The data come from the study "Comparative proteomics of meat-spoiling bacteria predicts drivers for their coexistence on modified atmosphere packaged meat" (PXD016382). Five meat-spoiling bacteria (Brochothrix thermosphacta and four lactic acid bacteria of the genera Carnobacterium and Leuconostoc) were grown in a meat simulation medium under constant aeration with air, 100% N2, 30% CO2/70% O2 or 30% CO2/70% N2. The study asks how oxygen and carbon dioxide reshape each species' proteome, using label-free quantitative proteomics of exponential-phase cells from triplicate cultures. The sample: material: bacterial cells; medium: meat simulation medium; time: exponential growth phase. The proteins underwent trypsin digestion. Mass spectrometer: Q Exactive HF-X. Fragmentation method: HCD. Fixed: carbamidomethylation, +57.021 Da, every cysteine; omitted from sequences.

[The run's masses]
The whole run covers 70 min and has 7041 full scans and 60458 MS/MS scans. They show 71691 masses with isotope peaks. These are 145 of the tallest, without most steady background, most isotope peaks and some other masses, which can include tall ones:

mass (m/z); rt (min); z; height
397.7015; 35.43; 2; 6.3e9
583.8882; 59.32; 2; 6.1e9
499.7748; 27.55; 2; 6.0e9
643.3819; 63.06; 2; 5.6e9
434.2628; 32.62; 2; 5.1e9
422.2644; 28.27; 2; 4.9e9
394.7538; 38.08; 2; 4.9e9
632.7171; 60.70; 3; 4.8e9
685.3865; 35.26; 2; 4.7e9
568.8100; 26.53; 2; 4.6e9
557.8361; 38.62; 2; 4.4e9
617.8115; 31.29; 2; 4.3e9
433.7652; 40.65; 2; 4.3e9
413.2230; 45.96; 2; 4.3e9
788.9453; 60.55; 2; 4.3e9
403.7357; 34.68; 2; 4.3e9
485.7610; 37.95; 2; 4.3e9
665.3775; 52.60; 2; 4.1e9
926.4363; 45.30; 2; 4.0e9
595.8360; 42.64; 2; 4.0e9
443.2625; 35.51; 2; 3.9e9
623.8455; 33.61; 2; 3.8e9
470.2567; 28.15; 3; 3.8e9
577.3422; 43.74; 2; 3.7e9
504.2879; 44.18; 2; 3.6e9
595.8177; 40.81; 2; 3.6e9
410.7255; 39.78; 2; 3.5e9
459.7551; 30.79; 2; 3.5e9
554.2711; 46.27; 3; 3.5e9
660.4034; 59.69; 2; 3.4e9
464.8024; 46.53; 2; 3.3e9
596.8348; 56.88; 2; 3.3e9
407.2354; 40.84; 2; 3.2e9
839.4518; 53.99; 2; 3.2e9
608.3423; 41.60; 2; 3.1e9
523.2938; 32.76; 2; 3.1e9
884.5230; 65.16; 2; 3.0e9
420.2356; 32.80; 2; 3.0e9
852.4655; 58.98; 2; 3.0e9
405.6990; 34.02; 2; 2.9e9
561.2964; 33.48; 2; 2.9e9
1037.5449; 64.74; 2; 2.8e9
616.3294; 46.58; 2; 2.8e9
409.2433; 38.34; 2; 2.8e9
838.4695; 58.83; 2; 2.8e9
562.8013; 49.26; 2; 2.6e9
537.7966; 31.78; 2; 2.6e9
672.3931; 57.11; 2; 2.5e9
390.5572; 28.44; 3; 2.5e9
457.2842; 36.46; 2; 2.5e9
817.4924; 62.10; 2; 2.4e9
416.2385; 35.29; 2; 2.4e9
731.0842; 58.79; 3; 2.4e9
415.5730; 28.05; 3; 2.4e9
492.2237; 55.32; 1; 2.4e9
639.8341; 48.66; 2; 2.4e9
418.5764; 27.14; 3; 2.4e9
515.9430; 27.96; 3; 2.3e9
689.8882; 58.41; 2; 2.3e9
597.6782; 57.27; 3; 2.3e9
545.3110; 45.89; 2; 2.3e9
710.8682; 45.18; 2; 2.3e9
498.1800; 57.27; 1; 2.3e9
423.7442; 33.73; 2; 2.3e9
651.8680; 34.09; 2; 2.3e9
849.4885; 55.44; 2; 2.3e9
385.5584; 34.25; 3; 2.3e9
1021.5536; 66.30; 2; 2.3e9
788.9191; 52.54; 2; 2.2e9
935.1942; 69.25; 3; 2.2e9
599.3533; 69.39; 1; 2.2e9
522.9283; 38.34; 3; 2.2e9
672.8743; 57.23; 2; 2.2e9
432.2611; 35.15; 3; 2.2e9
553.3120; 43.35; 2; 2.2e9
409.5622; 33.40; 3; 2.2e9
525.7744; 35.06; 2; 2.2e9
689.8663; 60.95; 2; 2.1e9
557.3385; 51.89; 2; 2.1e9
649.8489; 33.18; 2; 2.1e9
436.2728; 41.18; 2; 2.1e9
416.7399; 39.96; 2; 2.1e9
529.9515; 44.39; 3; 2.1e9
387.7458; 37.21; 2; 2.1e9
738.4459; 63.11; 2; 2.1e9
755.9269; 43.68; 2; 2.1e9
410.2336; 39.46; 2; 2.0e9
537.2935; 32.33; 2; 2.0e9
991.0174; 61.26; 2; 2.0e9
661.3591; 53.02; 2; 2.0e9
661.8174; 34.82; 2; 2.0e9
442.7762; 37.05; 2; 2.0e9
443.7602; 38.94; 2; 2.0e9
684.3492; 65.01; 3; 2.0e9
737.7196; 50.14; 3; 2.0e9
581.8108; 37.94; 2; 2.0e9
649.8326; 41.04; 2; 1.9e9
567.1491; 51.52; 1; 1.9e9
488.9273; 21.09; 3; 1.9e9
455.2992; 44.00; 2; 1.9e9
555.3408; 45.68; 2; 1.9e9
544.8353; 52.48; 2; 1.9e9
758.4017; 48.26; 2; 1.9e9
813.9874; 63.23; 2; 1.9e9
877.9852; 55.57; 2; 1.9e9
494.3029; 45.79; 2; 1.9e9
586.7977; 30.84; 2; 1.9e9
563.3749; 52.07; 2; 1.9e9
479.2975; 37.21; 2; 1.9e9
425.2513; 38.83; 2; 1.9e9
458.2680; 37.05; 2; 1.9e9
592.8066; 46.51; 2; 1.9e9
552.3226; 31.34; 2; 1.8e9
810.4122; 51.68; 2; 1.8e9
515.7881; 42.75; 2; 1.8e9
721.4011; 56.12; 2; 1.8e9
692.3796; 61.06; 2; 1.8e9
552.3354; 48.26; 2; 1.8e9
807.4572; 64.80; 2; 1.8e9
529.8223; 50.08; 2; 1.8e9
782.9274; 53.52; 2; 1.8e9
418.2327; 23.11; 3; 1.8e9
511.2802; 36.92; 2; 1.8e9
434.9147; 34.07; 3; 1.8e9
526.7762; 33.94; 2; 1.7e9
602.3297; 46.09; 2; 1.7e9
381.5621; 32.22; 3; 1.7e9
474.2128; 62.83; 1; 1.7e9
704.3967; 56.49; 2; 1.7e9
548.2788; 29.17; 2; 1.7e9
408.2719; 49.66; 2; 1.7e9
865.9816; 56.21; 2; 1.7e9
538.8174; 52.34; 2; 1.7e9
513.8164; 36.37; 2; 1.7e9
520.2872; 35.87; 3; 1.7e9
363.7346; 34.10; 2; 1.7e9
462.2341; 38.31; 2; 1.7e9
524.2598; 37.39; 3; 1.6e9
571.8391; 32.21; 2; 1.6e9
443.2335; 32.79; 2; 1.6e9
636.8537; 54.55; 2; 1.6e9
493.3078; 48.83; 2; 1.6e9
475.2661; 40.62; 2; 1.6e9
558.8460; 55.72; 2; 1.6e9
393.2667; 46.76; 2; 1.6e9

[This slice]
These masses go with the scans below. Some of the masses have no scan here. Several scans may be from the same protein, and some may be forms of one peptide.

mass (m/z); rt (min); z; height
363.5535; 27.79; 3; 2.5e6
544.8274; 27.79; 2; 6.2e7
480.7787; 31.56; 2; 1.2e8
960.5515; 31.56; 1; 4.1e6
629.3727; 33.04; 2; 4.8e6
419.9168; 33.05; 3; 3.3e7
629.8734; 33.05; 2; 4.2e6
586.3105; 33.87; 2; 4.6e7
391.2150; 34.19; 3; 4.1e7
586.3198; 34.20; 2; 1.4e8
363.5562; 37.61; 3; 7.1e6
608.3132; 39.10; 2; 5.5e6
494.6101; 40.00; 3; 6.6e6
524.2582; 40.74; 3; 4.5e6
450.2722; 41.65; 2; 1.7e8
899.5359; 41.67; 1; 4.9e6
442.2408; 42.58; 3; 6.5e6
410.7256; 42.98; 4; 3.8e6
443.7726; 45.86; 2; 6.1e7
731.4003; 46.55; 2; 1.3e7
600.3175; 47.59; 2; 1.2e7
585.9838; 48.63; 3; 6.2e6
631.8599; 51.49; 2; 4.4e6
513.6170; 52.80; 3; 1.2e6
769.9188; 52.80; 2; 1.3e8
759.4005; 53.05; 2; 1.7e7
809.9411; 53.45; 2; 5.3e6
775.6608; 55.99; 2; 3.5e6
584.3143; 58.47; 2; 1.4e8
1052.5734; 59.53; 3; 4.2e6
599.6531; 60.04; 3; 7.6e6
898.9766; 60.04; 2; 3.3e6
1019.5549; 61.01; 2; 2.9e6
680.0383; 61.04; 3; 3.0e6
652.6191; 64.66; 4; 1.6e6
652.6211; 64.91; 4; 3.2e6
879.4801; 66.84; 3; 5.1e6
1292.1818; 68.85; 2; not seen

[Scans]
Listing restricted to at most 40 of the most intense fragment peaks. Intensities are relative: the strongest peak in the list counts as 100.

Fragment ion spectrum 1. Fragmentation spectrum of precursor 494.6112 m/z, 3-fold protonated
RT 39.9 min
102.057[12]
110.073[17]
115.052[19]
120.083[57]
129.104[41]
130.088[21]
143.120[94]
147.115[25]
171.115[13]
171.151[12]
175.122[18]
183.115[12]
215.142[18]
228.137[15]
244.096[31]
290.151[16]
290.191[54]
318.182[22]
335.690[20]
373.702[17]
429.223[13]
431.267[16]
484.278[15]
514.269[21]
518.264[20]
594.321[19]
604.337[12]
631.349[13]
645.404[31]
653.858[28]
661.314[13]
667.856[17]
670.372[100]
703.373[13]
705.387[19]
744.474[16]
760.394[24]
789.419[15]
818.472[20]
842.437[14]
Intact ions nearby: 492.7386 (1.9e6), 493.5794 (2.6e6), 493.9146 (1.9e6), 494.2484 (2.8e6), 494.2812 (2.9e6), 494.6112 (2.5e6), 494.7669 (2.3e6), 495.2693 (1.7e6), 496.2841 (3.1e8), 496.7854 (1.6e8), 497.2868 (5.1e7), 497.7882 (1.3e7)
Peak labels:
  120.083 Imm-F
  129.104 y1-H2O
  653.858 y11-H2O++
  147.115 y1
  130.088 y1-NH3
  514.269 b4
  594.321 b10++
  667.856 b11++
  484.278 y8++
  102.057 Imm-E
Proposed sequence: RLEDSGLRPYFK selected as M+1 (confidence 70%)

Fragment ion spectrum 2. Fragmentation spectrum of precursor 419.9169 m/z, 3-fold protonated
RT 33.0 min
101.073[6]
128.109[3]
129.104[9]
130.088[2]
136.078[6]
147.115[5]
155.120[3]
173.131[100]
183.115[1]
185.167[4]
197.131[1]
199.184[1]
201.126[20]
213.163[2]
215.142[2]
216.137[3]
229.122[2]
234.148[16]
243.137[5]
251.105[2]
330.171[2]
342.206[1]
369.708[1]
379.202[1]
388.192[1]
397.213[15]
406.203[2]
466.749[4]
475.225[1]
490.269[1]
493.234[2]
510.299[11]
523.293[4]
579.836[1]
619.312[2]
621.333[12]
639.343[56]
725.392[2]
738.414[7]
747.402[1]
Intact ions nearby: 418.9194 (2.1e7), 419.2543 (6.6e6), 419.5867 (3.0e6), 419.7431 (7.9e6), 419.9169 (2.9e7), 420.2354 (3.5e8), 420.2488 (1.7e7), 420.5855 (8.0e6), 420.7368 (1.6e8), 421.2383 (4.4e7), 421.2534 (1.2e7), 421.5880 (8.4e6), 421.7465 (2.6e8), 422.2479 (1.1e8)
Peak labels:
  101.073 Imm-Q
  185.167 a2
  523.293 y9++
  466.749 y8++
  619.312 y5
  213.163 b2
  747.402 y6
  579.836 y10++
  490.269 y4
Proposed sequence: VLIGQKEDISR (confidence 90%)
Probably co-isolated: TVELYSK/2 at m/z 420.24, with y1 147.115, b2 201.126, y2 234.148, b3 330.171, y3 397.213, y4 510.299, y5 639.343, y6 738.414

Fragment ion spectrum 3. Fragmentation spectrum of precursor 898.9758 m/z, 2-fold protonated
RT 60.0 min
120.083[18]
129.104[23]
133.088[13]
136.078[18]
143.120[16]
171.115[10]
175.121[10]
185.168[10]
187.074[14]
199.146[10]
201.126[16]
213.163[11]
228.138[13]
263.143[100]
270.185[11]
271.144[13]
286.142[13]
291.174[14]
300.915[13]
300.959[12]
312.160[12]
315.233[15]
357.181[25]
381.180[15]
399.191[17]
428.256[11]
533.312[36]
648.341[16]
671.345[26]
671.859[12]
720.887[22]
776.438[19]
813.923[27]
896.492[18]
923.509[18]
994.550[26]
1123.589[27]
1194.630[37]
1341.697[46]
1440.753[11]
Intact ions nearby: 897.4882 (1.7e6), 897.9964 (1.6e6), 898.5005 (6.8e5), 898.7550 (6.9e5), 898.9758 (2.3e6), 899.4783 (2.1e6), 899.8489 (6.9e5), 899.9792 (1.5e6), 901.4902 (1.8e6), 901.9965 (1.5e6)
Peak labels:
  1341.697 y12
  1194.630 y11
  533.312 y5
  1123.589 y10
  813.923 y15++
  994.550 y9
  671.345 y12++
  357.181 b4
  720.887 y13++
  776.438 y7
  923.509 y8
  120.083 Imm-F
  648.341 y6
  143.120 a2
  187.074 int GE
  286.142 int GEV
  228.138 b3
  1440.753 y13
  175.121 y1
  171.115 b2
Proposed sequence: GIGEVFAEAFKDSGITR (confidence 99%)

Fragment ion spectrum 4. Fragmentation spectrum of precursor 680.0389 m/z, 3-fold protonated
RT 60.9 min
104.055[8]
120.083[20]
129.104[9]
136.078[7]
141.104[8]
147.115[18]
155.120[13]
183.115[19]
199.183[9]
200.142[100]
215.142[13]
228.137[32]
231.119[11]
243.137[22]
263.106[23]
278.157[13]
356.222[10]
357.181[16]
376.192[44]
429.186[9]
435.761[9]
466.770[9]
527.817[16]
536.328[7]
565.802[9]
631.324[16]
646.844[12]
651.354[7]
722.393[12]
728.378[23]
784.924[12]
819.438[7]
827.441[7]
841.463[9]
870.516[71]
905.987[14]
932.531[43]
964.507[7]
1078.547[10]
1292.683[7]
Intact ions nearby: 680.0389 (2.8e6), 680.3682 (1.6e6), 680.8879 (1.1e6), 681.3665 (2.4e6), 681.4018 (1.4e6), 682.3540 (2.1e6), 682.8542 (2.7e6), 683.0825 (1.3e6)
Peak labels:
  200.142 a2
  228.137 b2
  728.378 y12++
  243.137 int IE
  147.115 y1
  357.181 b3
  905.987 y15++
  215.142 int TI
  278.157 y2
  784.924 y13++
  646.844 y11++
  1078.547 y9
  356.222 int IEL
  129.104 y1-H2O
  841.463 y14++
  104.055 Imm-M
  964.507 y8
  827.441 y7
  1292.683 y11
  136.078 Imm-Y
Proposed sequence: NIELIYTINHYTTALMK (confidence 99%)

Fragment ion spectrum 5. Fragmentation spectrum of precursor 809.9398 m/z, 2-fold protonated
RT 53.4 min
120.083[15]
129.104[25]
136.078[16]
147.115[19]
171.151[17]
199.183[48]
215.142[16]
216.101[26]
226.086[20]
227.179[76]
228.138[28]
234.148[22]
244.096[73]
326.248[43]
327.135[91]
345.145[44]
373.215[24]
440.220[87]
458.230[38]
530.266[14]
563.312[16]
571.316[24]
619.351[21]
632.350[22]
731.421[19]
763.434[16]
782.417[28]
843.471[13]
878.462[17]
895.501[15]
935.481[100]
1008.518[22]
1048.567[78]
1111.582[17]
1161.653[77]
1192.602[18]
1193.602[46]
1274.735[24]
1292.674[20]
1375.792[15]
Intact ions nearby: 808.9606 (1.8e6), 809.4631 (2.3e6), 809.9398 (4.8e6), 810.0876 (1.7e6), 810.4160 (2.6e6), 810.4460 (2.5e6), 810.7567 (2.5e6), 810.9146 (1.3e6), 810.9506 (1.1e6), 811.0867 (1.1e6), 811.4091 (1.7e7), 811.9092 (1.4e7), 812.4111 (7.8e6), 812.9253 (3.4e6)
Peak labels:
  935.481 y9
  327.135 b3-H2O
  440.220 b4-H2O
  1048.567 y10
  1161.653 y11
  227.179 int II
  244.096 b2
  199.183 int II-CO
  345.145 b3
  458.230 b4
  216.101 a2
  129.104 y1-H2O
  373.215 y7-H2O++
  571.316 b5
  1274.735 y12
  226.086 b2-H2O
  147.115 y1
  878.462 y8
  763.434 y7
  215.142 int TI
  563.312 y5
  1375.792 y13
Proposed sequence: NETIIIGDSLTSDIK (confidence 99%)
Probably co-isolated: KFDAAVVANADNTSELYSQAVSK/3 at m/z 810.08, with y2 234.148, y6 619.351, b6 632.350, b7 731.421, y7 782.417, y8 895.501, y10 1111.582

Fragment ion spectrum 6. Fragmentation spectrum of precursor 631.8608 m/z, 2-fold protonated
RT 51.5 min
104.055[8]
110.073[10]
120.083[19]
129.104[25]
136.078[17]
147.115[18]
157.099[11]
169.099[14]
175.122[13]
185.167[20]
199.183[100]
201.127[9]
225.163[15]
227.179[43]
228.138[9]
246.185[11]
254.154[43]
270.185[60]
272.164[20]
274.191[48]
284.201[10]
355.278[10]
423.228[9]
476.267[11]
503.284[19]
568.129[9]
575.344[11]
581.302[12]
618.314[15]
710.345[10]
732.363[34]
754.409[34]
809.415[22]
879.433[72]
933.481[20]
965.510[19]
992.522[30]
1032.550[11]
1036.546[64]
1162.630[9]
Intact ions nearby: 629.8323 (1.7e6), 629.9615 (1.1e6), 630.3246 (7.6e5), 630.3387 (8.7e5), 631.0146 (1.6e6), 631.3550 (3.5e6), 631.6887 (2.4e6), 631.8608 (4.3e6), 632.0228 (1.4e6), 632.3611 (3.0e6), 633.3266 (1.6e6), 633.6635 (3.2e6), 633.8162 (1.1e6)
Peak labels:
  199.183 a2
  1036.546 y10
  227.179 b2
  129.104 y1-H2O
  809.415 y7
  120.083 Imm-F
  965.510 y9
  147.115 y1
  581.302 y5
  710.345 y6
  228.138 int AGV
  423.228 y3
Proposed sequence: IIAGVVESAFEK (confidence 99%)

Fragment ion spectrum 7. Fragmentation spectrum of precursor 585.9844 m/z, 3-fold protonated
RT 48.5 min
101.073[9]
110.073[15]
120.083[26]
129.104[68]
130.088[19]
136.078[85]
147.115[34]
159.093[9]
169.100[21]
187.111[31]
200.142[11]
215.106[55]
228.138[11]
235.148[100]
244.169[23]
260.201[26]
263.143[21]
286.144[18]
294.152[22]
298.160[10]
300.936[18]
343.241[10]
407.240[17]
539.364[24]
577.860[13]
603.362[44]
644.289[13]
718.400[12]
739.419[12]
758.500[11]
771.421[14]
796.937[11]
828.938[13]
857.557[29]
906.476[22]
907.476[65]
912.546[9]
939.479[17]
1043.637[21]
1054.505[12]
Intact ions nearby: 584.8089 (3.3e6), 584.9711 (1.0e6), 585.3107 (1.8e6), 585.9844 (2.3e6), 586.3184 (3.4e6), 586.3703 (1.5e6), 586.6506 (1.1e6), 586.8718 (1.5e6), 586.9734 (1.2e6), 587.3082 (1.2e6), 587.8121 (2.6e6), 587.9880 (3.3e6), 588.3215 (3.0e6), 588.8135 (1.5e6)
Peak labels:
  129.104 y1-H2O
  215.106 b2
  603.362 y5
  147.115 y1
  187.111 a2
  120.083 Imm-F
  539.364 y5-CH4SO
  294.152 y2
  130.088 y1-NH3
  286.144 b3
  407.240 y3
  110.073 Imm-H
  771.421 y13++
  828.938 y14++
  739.419 y13-CH4SO++
  796.937 y14-CH4SO++
  343.241 y3-CH4SO
  101.073 Imm-Q
Proposed sequence: VDAFLNHQIDPVLM[+15.9949]K (confidence 99%)

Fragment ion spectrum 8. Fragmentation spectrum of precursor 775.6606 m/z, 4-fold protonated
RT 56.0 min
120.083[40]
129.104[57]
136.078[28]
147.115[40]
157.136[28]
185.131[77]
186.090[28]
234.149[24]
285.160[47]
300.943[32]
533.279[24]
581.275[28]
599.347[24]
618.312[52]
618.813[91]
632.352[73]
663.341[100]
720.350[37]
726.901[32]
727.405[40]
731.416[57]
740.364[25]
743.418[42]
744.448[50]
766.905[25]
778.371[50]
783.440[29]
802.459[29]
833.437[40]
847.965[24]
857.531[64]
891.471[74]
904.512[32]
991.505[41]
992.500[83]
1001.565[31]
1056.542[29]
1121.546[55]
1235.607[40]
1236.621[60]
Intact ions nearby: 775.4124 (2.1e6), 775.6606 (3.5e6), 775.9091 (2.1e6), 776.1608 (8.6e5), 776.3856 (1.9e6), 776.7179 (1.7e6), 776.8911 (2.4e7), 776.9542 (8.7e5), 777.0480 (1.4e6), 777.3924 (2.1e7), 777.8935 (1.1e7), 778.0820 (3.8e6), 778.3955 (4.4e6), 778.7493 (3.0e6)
Peak labels:
  891.471 y17++
  632.352 b6
  129.104 y1-H2O
  731.416 b7
  285.160 int VAN
  147.115 y1
  120.083 Imm-F
  727.405 y14++ isotope
  904.512 y9
  726.901 y14++
  1056.542 y20++
  802.459 b8
  783.440 y15++
  136.078 Imm-Y
  847.965 y16++
  234.149 y2
  533.279 b5
Proposed sequence: KFDAAVVANADNTSELYSQAVSKLDGAVSK selected as M+1 (confidence 90%)

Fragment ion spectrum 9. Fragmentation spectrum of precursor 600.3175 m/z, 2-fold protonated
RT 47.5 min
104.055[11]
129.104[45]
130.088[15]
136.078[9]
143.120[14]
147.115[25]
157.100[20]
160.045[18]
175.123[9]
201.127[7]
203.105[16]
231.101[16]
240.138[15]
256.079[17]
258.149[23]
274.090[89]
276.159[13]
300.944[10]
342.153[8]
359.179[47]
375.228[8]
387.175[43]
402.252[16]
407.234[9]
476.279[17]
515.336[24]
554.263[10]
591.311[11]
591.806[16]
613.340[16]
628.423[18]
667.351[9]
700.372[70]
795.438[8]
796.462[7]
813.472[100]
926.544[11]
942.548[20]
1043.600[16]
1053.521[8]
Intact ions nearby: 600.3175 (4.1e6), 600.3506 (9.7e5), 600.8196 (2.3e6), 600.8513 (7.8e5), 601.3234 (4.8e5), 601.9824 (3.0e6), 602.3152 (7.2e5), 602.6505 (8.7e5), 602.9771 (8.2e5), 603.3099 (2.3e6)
Peak labels:
  274.090 b2
  700.372 y6
  359.179 a3
  129.104 y1-H2O
  387.175 b3
  147.115 y1
  258.149 y2-H2O
  160.045 b1
  256.079 b2-H2O
  476.279 y4
  613.340 y5
  591.806 parent-NH3++
  130.088 y1-NH3
  276.159 y2
  104.055 Imm-M
  926.544 y8
  591.311 parent-H2O++
  407.234 y7++
  1053.521 b9
  375.228 y3
  201.127 int IS
Proposed sequence: [+27.9949]-MNIISHTVEK (confidence 90%)

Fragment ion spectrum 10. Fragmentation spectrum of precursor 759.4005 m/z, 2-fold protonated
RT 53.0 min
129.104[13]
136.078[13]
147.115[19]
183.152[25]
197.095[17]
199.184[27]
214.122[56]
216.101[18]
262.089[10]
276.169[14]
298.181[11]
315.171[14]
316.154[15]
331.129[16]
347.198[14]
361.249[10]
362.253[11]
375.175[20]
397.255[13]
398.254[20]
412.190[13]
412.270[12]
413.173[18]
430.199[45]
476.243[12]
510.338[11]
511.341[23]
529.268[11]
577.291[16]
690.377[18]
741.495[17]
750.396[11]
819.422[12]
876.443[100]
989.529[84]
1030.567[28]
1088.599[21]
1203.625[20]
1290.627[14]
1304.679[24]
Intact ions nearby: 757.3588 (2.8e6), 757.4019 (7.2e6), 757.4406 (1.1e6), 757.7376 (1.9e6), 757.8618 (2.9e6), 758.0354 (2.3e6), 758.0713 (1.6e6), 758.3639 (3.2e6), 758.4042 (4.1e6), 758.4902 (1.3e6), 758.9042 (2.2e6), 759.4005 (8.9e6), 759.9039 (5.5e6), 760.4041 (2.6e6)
Peak labels:
  876.443 y8
  989.529 y9
  214.122 b2
  430.199 b4
  1304.679 y12
  1088.599 y10
  1203.625 y11
  147.115 y1
  690.377 y6
  216.101 int NT
  413.173 b4-NH3
  197.095 b2-NH3
  577.291 y5
  331.129 int NTD
  316.154 int TDV
  347.198 y3
  315.171 b3
  412.190 b4-H2O
  129.104 y1-H2O
  476.243 y4
  819.422 y7
  529.268 b5
  750.396 parent-H2O++
Proposed sequence: VNTDVLGELTEAEK (confidence 99%)

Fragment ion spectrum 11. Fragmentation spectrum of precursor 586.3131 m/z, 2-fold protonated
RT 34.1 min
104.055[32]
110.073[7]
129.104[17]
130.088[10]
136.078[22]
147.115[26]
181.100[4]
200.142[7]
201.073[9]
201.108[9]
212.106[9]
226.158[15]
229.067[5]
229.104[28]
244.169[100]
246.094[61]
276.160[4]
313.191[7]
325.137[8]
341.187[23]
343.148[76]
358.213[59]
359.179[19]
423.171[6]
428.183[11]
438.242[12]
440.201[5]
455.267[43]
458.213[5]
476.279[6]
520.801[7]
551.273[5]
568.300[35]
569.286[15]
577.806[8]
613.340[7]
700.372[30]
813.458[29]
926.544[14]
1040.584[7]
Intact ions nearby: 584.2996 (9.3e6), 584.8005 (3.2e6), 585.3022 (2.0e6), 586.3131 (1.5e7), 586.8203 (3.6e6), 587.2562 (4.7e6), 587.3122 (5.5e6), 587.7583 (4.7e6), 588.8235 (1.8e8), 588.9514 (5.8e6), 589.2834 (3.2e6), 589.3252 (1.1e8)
Against scan 9, the neutral mass is about 28.01 Da lighter. The peaks in common include scan 9's y1, y2, y4, y5, y6 and y8.
Peak labels:
  246.094 b2
  455.267 y8-NH3++
  104.055 Imm-M
  700.372 y6
  813.458 y7
  147.115 y1
  359.179 b3
  129.104 y1-H2O
  926.544 y8
  130.088 y1-NH3
  577.806 parent-NH3++
  1040.584 y9
  520.801 y9++
  110.073 Imm-H
  613.340 y5
  476.279 y4
  229.067 b2-NH3
  276.160 y2
Proposed sequence: MNIISHTVEK (confidence 90%)

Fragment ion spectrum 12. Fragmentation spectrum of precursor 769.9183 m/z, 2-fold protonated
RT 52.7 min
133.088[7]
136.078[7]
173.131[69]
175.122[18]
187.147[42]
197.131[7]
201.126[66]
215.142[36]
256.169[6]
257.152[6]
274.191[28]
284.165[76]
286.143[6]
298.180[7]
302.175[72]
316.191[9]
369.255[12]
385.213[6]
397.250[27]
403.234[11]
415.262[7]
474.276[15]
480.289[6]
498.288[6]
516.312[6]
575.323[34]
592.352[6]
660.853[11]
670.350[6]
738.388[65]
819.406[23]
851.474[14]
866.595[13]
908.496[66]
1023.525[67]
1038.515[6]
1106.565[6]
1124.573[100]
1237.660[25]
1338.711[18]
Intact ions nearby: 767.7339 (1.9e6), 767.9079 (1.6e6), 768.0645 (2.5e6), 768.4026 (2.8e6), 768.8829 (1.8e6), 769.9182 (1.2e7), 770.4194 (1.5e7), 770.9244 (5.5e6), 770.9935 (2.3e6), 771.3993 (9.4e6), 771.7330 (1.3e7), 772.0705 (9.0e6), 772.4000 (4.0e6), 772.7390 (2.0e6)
Peak labels:
  1124.573 y10
  284.165 b3-H2O
  302.175 b3
  173.131 a2
  1023.525 y9
  908.496 y8
  201.126 b2
  738.388 y6
  187.147 int LT-CO
  215.142 int LT
  575.323 y5
  274.191 y2
  397.250 b4-H2O
  1237.660 y11
  175.122 y1
  1338.711 y12
  474.276 y4
  851.474 y7
  660.853 y12-H2O++
  403.234 y3
  316.191 int TLT
  136.078 Imm-Y
  197.131 int LT-H2O
  298.180 int TLT-H2O
  415.262 b4
  286.143 int DGL
  516.312 b5
  670.350 b7-H2O
  1106.565 y10-H2O
Proposed sequence: SLTLTDGLYTAEVR (confidence 99%)

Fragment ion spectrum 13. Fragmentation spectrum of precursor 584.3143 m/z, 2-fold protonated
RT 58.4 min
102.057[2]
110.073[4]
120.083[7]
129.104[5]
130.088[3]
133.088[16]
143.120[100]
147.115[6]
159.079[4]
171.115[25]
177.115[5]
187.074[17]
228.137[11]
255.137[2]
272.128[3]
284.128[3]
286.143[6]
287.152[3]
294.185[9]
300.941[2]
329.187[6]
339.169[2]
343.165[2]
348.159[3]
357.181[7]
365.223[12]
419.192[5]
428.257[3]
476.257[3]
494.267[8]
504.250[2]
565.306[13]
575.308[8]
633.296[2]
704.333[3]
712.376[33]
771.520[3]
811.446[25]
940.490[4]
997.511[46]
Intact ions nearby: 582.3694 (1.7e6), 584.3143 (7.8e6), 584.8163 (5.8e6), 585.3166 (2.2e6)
Relative to scan 3, the neutral mass is about 629.32 Da lighter. Recurring here: scan 3's b2, b3 and b4. Moved by the same mass: that scan's y7 to 147.115 (y1 here), y8 to 294.185 (y2 here), y9 to 365.223 (y3 here), y10 to 494.267 (y4 here), y11 to 565.306 (y5 here).
Peak labels:
  143.120 a2
  997.511 y9
  712.376 y6
  811.446 y7
  171.115 b2
  187.074 int GE
  565.306 y5
  365.223 y3
  228.137 b3
  294.185 y2
  494.267 y4
  575.308 parent-H2O++
  357.181 b4
  120.083 Imm-F
  286.143 int GEV
  329.187 a4
  147.115 y1
  129.104 y1-H2O
  940.490 y8
  159.079 int GE-CO
  348.159 int FAE
  272.128 int AEA
  130.088 y1-NH3
  476.257 y4-H2O
  102.057 Imm-E
  339.169 b4-H2O
Proposed sequence: GIGEVFAEAFK (confidence 99%)

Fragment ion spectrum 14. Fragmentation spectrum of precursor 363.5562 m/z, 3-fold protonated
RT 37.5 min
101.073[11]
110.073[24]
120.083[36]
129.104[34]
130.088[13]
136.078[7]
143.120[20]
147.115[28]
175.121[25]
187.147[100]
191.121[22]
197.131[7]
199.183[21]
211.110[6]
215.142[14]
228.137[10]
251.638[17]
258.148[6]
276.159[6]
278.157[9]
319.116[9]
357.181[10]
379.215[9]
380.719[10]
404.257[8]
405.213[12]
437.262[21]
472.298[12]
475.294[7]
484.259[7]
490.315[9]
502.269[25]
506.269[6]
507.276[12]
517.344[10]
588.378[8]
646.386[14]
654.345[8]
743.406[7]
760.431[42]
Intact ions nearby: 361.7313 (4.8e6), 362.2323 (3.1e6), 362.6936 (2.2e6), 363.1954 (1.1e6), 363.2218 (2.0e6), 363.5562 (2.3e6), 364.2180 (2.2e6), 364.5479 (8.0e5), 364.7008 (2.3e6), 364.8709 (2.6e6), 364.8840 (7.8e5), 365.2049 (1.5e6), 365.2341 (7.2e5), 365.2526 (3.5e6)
Peak labels:
  187.147 a2
  760.431 y6
  129.104 y1-H2O
  147.115 y1
  437.262 y7++
  646.386 y5
  215.142 b2
  130.088 y1-NH3
  228.137 int IN
  357.181 int INE
  380.719 y6++
  517.344 y4
  404.257 y3
  743.406 y6-NH3
  197.131 b2-H2O
  276.159 y2
  258.148 y2-H2O
Proposed sequence: TLINELKEK selected as M+1 (confidence 90%); KTVNEIAVSK (confidence 5%)

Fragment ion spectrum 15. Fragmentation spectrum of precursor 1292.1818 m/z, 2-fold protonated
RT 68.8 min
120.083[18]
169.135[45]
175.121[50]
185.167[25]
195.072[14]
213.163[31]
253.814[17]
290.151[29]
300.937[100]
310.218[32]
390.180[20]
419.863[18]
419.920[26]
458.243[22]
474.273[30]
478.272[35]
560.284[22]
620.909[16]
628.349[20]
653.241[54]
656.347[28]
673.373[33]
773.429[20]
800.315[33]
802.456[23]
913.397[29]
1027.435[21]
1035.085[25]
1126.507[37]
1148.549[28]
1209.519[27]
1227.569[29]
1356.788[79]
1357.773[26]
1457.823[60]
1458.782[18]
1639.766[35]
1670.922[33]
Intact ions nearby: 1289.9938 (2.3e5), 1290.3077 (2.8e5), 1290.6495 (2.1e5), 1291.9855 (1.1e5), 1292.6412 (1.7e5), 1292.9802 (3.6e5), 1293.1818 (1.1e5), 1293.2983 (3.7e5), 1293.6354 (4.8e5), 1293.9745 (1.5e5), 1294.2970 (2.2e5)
Peak labels:
  1356.788 y13
  1457.823 y14
  653.241 b6
  175.121 y1
  1126.507 b10
  800.315 b7
  1670.922 y16
  474.273 int FLNV
  1227.569 b11
  913.397 b8
  1209.519 b11-H2O
  1027.435 b9
  120.083 Imm-F
Proposed sequence: [-17.0265]-QSDMAHFLNVTPGAMTNIATIIVR (confidence 90%)

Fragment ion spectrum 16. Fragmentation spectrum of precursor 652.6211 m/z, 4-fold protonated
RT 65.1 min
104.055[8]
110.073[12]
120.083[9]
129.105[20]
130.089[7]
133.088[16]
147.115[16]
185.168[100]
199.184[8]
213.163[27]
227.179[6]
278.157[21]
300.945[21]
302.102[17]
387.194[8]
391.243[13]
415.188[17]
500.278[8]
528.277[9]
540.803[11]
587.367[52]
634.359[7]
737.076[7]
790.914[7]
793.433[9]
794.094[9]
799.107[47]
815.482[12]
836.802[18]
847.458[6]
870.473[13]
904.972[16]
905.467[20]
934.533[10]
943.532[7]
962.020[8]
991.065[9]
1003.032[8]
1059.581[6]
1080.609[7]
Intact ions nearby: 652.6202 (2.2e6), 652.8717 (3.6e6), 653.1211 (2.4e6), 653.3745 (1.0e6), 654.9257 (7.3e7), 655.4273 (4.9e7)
Peak labels:
  185.168 a2
  587.367 y5
  799.107 y21+++
  213.163 b2
  278.157 y2
  129.105 y1-H2O
  836.802 y22+++
  415.188 int LGED
  302.102 int GED
  147.115 y1
  870.473 y15++
  391.243 y3
  110.073 Imm-H
  815.482 y7
  540.803 y9++
  120.083 Imm-F
  991.065 y17++
  199.184 int IL-CO
  104.055 Imm-M
  130.089 y1-NH3
  1080.609 y9
  1059.581 b19++
  227.179 int IL
Proposed sequence: VLGEDILKVDAFLNHQIDPVLMK (confidence 99%)

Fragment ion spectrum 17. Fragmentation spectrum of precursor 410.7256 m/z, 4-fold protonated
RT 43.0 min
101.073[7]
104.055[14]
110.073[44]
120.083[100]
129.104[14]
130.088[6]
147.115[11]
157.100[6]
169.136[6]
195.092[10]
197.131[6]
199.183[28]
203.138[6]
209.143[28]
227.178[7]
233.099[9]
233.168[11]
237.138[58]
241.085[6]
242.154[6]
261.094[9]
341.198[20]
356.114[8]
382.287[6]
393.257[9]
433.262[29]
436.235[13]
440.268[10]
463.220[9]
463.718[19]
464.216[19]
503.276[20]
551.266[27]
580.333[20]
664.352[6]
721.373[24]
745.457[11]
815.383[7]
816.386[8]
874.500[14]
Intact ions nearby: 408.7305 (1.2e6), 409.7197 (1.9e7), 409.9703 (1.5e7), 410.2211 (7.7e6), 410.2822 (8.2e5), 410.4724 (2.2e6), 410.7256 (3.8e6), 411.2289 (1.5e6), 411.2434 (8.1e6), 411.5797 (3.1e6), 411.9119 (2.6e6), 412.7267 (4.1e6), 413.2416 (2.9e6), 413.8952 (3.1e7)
Peak labels: no assignments
Proposed sequence: no reliable match

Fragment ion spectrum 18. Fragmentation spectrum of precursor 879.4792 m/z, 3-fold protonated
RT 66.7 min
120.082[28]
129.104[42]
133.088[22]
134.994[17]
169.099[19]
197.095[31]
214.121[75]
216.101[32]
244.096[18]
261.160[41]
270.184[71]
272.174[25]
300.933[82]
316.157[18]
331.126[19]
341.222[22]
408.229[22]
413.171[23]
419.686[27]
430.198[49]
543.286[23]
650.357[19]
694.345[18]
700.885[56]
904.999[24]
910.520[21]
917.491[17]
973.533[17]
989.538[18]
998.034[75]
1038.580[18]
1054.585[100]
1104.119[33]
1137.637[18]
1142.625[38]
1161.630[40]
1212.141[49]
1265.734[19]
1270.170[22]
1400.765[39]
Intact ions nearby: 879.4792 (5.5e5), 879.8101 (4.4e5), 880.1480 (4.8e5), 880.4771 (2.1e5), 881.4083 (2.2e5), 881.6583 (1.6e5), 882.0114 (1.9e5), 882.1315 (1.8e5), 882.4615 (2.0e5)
Compared with scan 10, this peptide measures about 1118.63 Da heavier. Recurring here: scan 10's b2 and b4. Shifted by that mass: that scan's y1 to 1265.734 (y10 here).
Peak labels:
  1054.585 y18++
  214.121 b2
  998.034 y17++
  270.184 int VLG
  1212.141 y21++
  430.198 b4
  129.104 y1-H2O
  261.160 y2
  1161.630 y20++
  1104.119 y19++
  216.101 int NT
  197.095 b2-NH3
  120.082 Imm-F
  904.999 y15++
  413.171 b4-NH3
  408.229 y3
  910.520 y7
  650.357 y5
  331.126 int NTD
  1265.734 y10
  1137.637 y9
  1038.580 y8
  989.538 y17-NH3++
Proposed sequence: VNTDVLGELTEAEKVQFLELFNK (confidence 99%)

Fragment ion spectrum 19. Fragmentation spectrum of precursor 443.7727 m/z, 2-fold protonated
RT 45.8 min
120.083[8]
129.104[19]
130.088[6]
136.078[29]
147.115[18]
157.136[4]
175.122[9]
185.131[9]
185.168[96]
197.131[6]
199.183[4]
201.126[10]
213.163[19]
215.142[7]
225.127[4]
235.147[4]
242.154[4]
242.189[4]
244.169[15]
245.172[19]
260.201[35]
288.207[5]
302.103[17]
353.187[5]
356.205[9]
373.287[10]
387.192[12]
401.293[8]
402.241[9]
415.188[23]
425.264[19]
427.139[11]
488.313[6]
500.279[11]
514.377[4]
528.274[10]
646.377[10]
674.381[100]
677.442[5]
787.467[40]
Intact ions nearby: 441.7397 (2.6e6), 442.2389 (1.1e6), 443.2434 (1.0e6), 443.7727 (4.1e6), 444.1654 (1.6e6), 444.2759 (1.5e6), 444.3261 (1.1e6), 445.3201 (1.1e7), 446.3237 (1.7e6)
Peak labels:
  674.381 y6
  185.168 a2
  787.467 y7
  260.201 y2
  415.188 int LGED
  213.163 b2
  129.104 y1-H2O
  147.115 y1
  302.103 int GED
  373.287 y3
  488.313 y4
  130.088 y1-NH3
  242.189 a3
Proposed sequence: VLGEDILK (confidence 99%)

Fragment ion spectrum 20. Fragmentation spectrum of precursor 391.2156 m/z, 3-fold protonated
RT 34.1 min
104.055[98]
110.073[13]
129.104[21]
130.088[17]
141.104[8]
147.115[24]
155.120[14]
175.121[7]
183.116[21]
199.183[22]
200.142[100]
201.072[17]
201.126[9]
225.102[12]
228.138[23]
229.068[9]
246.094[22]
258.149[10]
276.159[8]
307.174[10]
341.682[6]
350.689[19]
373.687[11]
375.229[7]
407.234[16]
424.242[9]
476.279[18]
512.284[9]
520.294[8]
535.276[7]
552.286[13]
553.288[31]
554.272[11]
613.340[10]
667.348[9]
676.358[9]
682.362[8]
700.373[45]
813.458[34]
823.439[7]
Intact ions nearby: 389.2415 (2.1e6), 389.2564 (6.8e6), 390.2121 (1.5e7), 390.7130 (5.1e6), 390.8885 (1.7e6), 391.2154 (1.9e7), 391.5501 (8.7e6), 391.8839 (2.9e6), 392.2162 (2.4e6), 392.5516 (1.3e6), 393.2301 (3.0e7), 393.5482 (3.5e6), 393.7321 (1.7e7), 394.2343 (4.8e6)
Same neutral mass as scan 11, at another charge and at about the same time. Shared peaks include that scan's b2, y1, y2, y4, y5, y6 and y7.
Peak labels:
  200.142 int NI-CO
  104.055 Imm-M
  700.373 y6
  813.458 y7
  147.115 y1
  228.138 int NI
  246.094 b2
  183.116 int IS-H2O
  129.104 y1-H2O
  350.689 y6++
  476.279 y4
  130.088 y1-NH3
  407.234 y7++
  110.073 Imm-H
  225.102 int SH
  307.174 y5++
  258.149 y2-H2O
  613.340 y5
  201.126 int IS
  229.068 b2-NH3
  512.284 y9-NH3++
  682.362 y6-H2O
  276.159 y2
  375.229 y3
  341.682 y6-H2O++
Proposed sequence: MNIISHTVEK (confidence 99%)

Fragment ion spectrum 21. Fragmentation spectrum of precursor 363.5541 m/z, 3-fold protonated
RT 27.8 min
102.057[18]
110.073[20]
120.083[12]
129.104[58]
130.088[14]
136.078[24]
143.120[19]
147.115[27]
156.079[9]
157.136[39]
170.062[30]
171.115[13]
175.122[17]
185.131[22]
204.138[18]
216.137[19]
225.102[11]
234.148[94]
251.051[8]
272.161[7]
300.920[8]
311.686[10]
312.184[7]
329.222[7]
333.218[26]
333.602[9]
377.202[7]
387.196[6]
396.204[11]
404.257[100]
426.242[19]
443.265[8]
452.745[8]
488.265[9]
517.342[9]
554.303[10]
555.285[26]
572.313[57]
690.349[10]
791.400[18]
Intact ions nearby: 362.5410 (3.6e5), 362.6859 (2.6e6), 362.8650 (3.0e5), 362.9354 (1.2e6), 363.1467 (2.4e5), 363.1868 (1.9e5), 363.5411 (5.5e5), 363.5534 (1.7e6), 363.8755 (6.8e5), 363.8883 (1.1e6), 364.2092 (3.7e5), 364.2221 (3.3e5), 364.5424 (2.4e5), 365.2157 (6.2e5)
Peak labels:
  404.257 y4
  234.148 y2
  129.104 y1-H2O
  572.313 b5
  157.136 int IA-CO
  147.115 y1
  333.218 y3
  555.285 b5-NH3
  185.131 int IA
  426.242 b4-NH3
  216.137 y2-H2O
  143.120 int AV-CO
  102.057 Imm-E
  130.088 y1-NH3
  171.115 int AV
  554.303 b5-H2O
  517.342 y5
  443.265 b4
  329.222 b3
Proposed sequence: KTVNEIAVSK (confidence 99%)

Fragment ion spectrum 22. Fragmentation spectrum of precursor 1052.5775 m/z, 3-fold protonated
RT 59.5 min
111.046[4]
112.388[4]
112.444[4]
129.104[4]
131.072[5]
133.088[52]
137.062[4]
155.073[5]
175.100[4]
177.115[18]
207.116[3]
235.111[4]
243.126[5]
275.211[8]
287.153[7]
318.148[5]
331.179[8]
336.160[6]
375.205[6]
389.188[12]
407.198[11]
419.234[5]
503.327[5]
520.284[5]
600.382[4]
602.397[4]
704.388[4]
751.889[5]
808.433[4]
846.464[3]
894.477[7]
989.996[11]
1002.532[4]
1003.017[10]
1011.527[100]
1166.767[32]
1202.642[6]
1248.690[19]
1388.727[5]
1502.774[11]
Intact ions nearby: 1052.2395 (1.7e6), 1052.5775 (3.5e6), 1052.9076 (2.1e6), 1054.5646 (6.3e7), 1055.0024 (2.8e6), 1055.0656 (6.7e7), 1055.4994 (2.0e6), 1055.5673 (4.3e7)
Peak labels: no assignments
Proposed sequence: none found

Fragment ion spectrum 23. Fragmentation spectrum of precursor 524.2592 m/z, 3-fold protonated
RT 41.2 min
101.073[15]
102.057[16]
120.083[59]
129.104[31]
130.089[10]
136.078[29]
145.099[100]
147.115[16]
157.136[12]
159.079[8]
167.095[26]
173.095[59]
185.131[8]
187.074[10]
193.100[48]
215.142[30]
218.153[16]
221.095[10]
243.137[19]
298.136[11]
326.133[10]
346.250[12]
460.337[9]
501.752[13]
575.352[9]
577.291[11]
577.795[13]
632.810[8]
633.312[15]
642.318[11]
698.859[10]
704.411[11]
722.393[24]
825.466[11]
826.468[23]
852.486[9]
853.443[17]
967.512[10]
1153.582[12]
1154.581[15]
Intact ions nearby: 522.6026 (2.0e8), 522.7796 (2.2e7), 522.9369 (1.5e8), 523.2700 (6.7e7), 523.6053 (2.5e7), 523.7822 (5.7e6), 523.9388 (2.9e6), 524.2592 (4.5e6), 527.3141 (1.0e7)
Peak labels: no assignments
Proposed sequence: no peptide assigned

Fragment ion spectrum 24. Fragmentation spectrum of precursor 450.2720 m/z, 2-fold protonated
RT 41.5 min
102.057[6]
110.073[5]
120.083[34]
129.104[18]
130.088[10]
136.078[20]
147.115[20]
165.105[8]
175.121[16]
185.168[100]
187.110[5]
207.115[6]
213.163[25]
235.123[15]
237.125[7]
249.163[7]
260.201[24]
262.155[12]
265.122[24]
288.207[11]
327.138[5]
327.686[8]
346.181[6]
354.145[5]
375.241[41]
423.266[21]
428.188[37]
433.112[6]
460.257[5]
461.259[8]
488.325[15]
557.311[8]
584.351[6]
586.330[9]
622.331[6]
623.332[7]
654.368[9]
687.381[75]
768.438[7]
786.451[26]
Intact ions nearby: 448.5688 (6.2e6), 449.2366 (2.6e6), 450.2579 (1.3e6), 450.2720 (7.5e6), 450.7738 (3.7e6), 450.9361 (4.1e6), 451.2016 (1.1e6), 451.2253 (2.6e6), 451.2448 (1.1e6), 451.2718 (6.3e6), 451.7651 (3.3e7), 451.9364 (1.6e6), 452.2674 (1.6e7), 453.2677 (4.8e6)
Peak labels:
  185.168 a2
  687.381 y5
  428.188 int TYY
  786.451 y6
  213.163 b2
  260.201 y2
  265.122 int TY
  423.266 y3
  136.078 Imm-Y
  147.115 y1
  129.104 y1-H2O
  130.088 y1-NH3
  586.330 y4
  237.125 int TY-CO
  768.438 y6-H2O
  622.331 b5-H2O
  327.138 int YY
Proposed sequence: IVTYYIK (confidence 99%)
Probably co-isolated: KQIDVIPPGDIR/3 at m/z 450.94, with y1 175.121, y2 288.207, y4 460.257, y5 557.311, b5 584.351, y6 654.368

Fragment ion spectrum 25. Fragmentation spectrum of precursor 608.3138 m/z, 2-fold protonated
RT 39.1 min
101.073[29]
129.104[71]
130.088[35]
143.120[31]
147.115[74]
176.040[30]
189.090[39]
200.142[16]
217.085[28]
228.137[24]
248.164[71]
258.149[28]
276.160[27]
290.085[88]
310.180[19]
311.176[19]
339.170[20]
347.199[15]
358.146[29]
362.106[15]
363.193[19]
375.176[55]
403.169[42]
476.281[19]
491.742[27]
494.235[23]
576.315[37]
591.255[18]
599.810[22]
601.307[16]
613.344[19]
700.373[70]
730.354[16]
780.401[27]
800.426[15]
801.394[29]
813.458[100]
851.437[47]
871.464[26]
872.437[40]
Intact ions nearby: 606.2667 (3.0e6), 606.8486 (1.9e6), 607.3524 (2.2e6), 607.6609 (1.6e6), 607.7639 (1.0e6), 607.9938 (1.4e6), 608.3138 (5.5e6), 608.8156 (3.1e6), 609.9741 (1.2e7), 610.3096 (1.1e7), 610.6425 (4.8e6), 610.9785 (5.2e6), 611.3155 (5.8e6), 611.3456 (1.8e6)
Against scan 9, the neutral mass is about 15.99 Da heavier. Recurring here: that scan's y1, y2, y4, y5 and y6. Moved by the same mass: scan 9's b1 to 176.040, b2 to 290.085, b3 to 403.169.
Peak labels:
  813.458 y7
  290.085 b2
  147.115 y1
  129.104 y1-H2O
  700.373 y6
  375.176 a3
  403.169 b3
  576.315 parent-CH4SO++
  130.088 y1-NH3
  176.040 b1
  258.149 y2-H2O
  276.160 y2
  228.137 int NI
  339.170 b3-CH4SO
  476.281 y4
  613.344 y5
  200.142 int NI-CO
Proposed sequence: [+27.9949]-M[+15.9949]NIISHTVEK (confidence 90%)

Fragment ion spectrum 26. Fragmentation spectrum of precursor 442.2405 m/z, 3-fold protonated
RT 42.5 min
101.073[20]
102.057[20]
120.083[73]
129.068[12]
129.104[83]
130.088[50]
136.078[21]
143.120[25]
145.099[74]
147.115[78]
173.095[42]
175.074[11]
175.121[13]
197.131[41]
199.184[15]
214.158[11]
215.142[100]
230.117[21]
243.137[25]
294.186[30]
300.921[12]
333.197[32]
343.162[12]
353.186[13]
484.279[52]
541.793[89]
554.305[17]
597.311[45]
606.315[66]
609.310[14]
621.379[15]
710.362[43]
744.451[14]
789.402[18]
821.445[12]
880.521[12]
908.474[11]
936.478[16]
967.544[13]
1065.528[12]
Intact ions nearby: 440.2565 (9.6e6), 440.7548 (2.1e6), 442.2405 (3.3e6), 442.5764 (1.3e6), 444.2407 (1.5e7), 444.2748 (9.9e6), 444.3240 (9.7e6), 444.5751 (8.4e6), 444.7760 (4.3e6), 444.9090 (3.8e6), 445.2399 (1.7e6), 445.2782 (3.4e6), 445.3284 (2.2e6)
Peak labels:
  215.142 a2
  541.793 y9++
  129.104 y1-H2O
  147.115 y1
  120.083 Imm-F
  606.315 y10++
  484.279 y8++
  130.088 y1-NH3
  597.311 y10-H2O++
  294.186 y2
  243.137 b2
  136.078 Imm-Y
  102.057 Imm-E
  554.305 y4
  967.544 y8
  880.521 y7
Proposed sequence: LEDSGLRPYFK (confidence 99%)

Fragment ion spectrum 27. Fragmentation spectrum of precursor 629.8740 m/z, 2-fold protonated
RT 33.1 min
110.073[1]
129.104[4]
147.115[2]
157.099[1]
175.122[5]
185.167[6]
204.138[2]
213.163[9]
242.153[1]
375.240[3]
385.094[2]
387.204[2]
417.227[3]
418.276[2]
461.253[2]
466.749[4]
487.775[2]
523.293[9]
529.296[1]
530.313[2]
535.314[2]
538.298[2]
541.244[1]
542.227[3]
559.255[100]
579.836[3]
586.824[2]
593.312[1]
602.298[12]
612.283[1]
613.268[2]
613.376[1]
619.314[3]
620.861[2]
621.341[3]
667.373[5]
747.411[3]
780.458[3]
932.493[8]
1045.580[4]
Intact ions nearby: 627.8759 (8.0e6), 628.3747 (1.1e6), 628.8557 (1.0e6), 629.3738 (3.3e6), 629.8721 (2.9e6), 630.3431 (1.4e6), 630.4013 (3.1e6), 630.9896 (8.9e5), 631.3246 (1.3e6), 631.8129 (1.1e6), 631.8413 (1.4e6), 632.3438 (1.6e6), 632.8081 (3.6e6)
Peak labels:
  213.163 b2
  523.293 y9++
  932.493 y8
  185.167 a2
  175.122 y1
  1045.580 y9
  466.749 y8++
  579.836 y10++
  747.411 y6
  375.240 y3
  619.314 y5
  620.861 parent-NH3++
Proposed sequence: VLIGQKEDISR selected as M+1 (confidence 99%)

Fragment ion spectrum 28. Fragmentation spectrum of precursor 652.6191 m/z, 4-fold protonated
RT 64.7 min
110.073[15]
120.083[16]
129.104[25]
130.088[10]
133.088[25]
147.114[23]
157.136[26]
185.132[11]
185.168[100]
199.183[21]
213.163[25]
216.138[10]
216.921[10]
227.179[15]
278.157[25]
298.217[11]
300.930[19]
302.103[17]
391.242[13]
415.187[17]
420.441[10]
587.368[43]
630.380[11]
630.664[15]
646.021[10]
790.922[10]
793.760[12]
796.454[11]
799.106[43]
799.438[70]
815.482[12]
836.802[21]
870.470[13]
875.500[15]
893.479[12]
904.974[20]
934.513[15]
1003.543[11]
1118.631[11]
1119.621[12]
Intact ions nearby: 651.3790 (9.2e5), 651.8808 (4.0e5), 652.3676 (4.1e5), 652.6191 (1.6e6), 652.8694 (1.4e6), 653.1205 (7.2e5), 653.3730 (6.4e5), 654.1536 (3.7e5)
Same precursor as scan 16 and at about the same time. The peaks in common include scan 16's y1, y2, y3, y5, y7, y15++, y21+++ and y22+++.
Peak labels:
  185.168 a2
  799.438 y21+++ isotope
  587.368 y5
  799.106 y21+++
  213.163 b2
  129.104 y1-H2O
  278.157 y2
  147.114 y1
  836.802 y22+++
  199.183 int IL-CO
  415.187 int LGED
  302.103 int GED
  120.083 Imm-F
  227.179 int IL
  110.073 Imm-H
  934.513 y16++
  870.470 y15++
  391.242 y3
  815.482 y7
  130.088 y1-NH3
Proposed sequence: VLGEDILKVDAFLNHQIDPVLMK (confidence 90%)

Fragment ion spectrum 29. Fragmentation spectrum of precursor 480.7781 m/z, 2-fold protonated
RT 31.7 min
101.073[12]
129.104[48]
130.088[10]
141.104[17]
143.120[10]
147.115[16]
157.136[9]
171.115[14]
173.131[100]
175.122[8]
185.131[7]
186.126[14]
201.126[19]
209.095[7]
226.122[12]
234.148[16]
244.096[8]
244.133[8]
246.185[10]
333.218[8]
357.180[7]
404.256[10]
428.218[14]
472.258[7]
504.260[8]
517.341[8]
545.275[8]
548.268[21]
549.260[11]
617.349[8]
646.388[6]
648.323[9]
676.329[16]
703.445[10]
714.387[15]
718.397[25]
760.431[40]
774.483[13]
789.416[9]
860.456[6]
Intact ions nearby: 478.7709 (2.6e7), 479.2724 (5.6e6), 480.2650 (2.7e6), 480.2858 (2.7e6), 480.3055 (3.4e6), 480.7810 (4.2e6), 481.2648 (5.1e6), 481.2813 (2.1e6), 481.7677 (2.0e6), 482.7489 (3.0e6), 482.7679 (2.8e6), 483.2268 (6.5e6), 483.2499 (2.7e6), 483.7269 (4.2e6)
Relative to scan 21, this peptide measures about 128.10 Da lighter. The peaks in common include that scan's y1, y2, y3, y4 and y5. Shifted by that mass: that scan's b3 to 201.126 (b2 here).
Peak labels:
  173.131 a2
  129.104 y1-H2O
  760.431 y7
  201.126 b2
  147.115 y1
  234.148 y2
  428.218 int NEIA
  404.256 y4
  130.088 y1-NH3
  333.218 y3
  517.341 y5
  357.180 int NEI
  646.388 y6
Proposed sequence: TVNEIAVSK (confidence 99%)
Probably co-isolated: VALQGNAMR/2 at m/z 480.26, with b2 171.115, y1 175.122, y5 548.268, y6 676.329, y7 789.416, y8 860.456

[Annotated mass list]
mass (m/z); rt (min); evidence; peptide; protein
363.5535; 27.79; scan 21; KTVNEIAVSK; xpt
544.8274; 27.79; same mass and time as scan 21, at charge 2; KTVNEIAVSK; xpt
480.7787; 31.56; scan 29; TVNEIAVSK; xpt
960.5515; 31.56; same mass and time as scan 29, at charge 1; TVNEIAVSK; xpt
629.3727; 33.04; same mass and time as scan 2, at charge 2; VLIGQKEDISR; Pullulanase (A0A2X0QCU2)
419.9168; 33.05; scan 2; VLIGQKEDISR; Pullulanase (A0A2X0QCU2)
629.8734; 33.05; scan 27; VLIGQKEDISR selected as M+1; Pullulanase (A0A2X0QCU2)
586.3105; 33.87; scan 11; MNIISHTVEK; Pullulanase (A0A2X0QCU2)
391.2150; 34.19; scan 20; MNIISHTVEK; Pullulanase (A0A2X0QCU2)
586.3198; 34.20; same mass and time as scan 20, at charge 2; MNIISHTVEK; Pullulanase (A0A2X0QCU2)
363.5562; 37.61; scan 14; TLINELKEK selected as M+1; pta
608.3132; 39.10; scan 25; [+27.9949]-M[+15.9949]NIISHTVEK; Pullulanase (A0A2X0QCU2)
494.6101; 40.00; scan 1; RLEDSGLRPYFK selected as M+1 (uncertain); pynN, if the peptide is right
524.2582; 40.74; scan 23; unknown; -
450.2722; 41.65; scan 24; IVTYYIK; Pullulanase (A0A2X0QCU2)
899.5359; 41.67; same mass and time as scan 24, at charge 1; IVTYYIK; Pullulanase (A0A2X0QCU2)
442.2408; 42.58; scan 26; LEDSGLRPYFK; pynN
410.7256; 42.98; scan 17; unknown; -
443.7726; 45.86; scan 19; VLGEDILK; xpt
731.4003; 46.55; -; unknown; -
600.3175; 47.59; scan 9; [+27.9949]-MNIISHTVEK; Pullulanase (A0A2X0QCU2)
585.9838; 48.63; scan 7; VDAFLNHQIDPVLM[+15.9949]K; xpt
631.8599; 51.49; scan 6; IIAGVVESAFEK; LacI family transcriptional regulator (A0A1D2KH80)
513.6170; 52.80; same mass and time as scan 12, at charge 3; SLTLTDGLYTAEVR; xpt
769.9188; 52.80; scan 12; SLTLTDGLYTAEVR; xpt
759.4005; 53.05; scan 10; VNTDVLGELTEAEK; MarR family transcriptional regulator (A0A1D2L726)
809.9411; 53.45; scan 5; NETIIIGDSLTSDIK; pynN
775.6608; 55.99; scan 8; KFDAAVVANADNTSELYSQAVSKLDGAVSK selected as M+1; rpsT
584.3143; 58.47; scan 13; GIGEVFAEAFK; xpt
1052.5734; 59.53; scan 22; unknown; -
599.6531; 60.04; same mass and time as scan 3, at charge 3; GIGEVFAEAFKDSGITR; xpt
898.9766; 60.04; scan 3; GIGEVFAEAFKDSGITR; xpt
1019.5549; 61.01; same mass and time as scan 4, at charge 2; NIELIYTINHYTTALMK; MarR family transcriptional regulator (A0A1D2L726)
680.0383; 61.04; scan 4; NIELIYTINHYTTALMK; MarR family transcriptional regulator (A0A1D2L726)
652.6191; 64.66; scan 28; VLGEDILKVDAFLNHQIDPVLMK; xpt
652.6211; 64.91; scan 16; VLGEDILKVDAFLNHQIDPVLMK; xpt
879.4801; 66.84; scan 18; VNTDVLGELTEAEKVQFLELFNK; MarR family transcriptional regulator (A0A1D2L726)
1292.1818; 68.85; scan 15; [-17.0265]-QSDMAHFLNVTPGAMTNIATIIVR; MarR family transcriptional regulator (A0A1D2L726)

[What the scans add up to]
- Scans 2, 9, 11, 20, 24, 25 and 27: 3 peptides of Pullulanase (BTBSAS_10323, A0A2X0QCU2). These scans cover residues 1-10 and 47-64 of its 98 residues.
- Scans 3, 7, 12, 13, 16, 19, 21, 28 and 29: 8 peptides of Xanthine phosphoribosyltransferase (xpt, A0A1D2K871). These scans cover residues 14-53, 84-97 and 102-111 of its 193 residues.
- Scans 4, 10, 15 and 18: 4 peptides of MarR family transcriptional regulator (BTBSAS_100013, A0A1D2L726). These scans cover residues 5-21, 50-73 and 111-133 of its 140 residues.
- Scans 5 and 26: 2 peptides of Noncanonical pyrimidine nucleotidase, YjjG family (pynN, A0A1D2L2L1). These scans cover residues 133-143 and 174-188 of its 234 residues. Scan 1 may belong here too.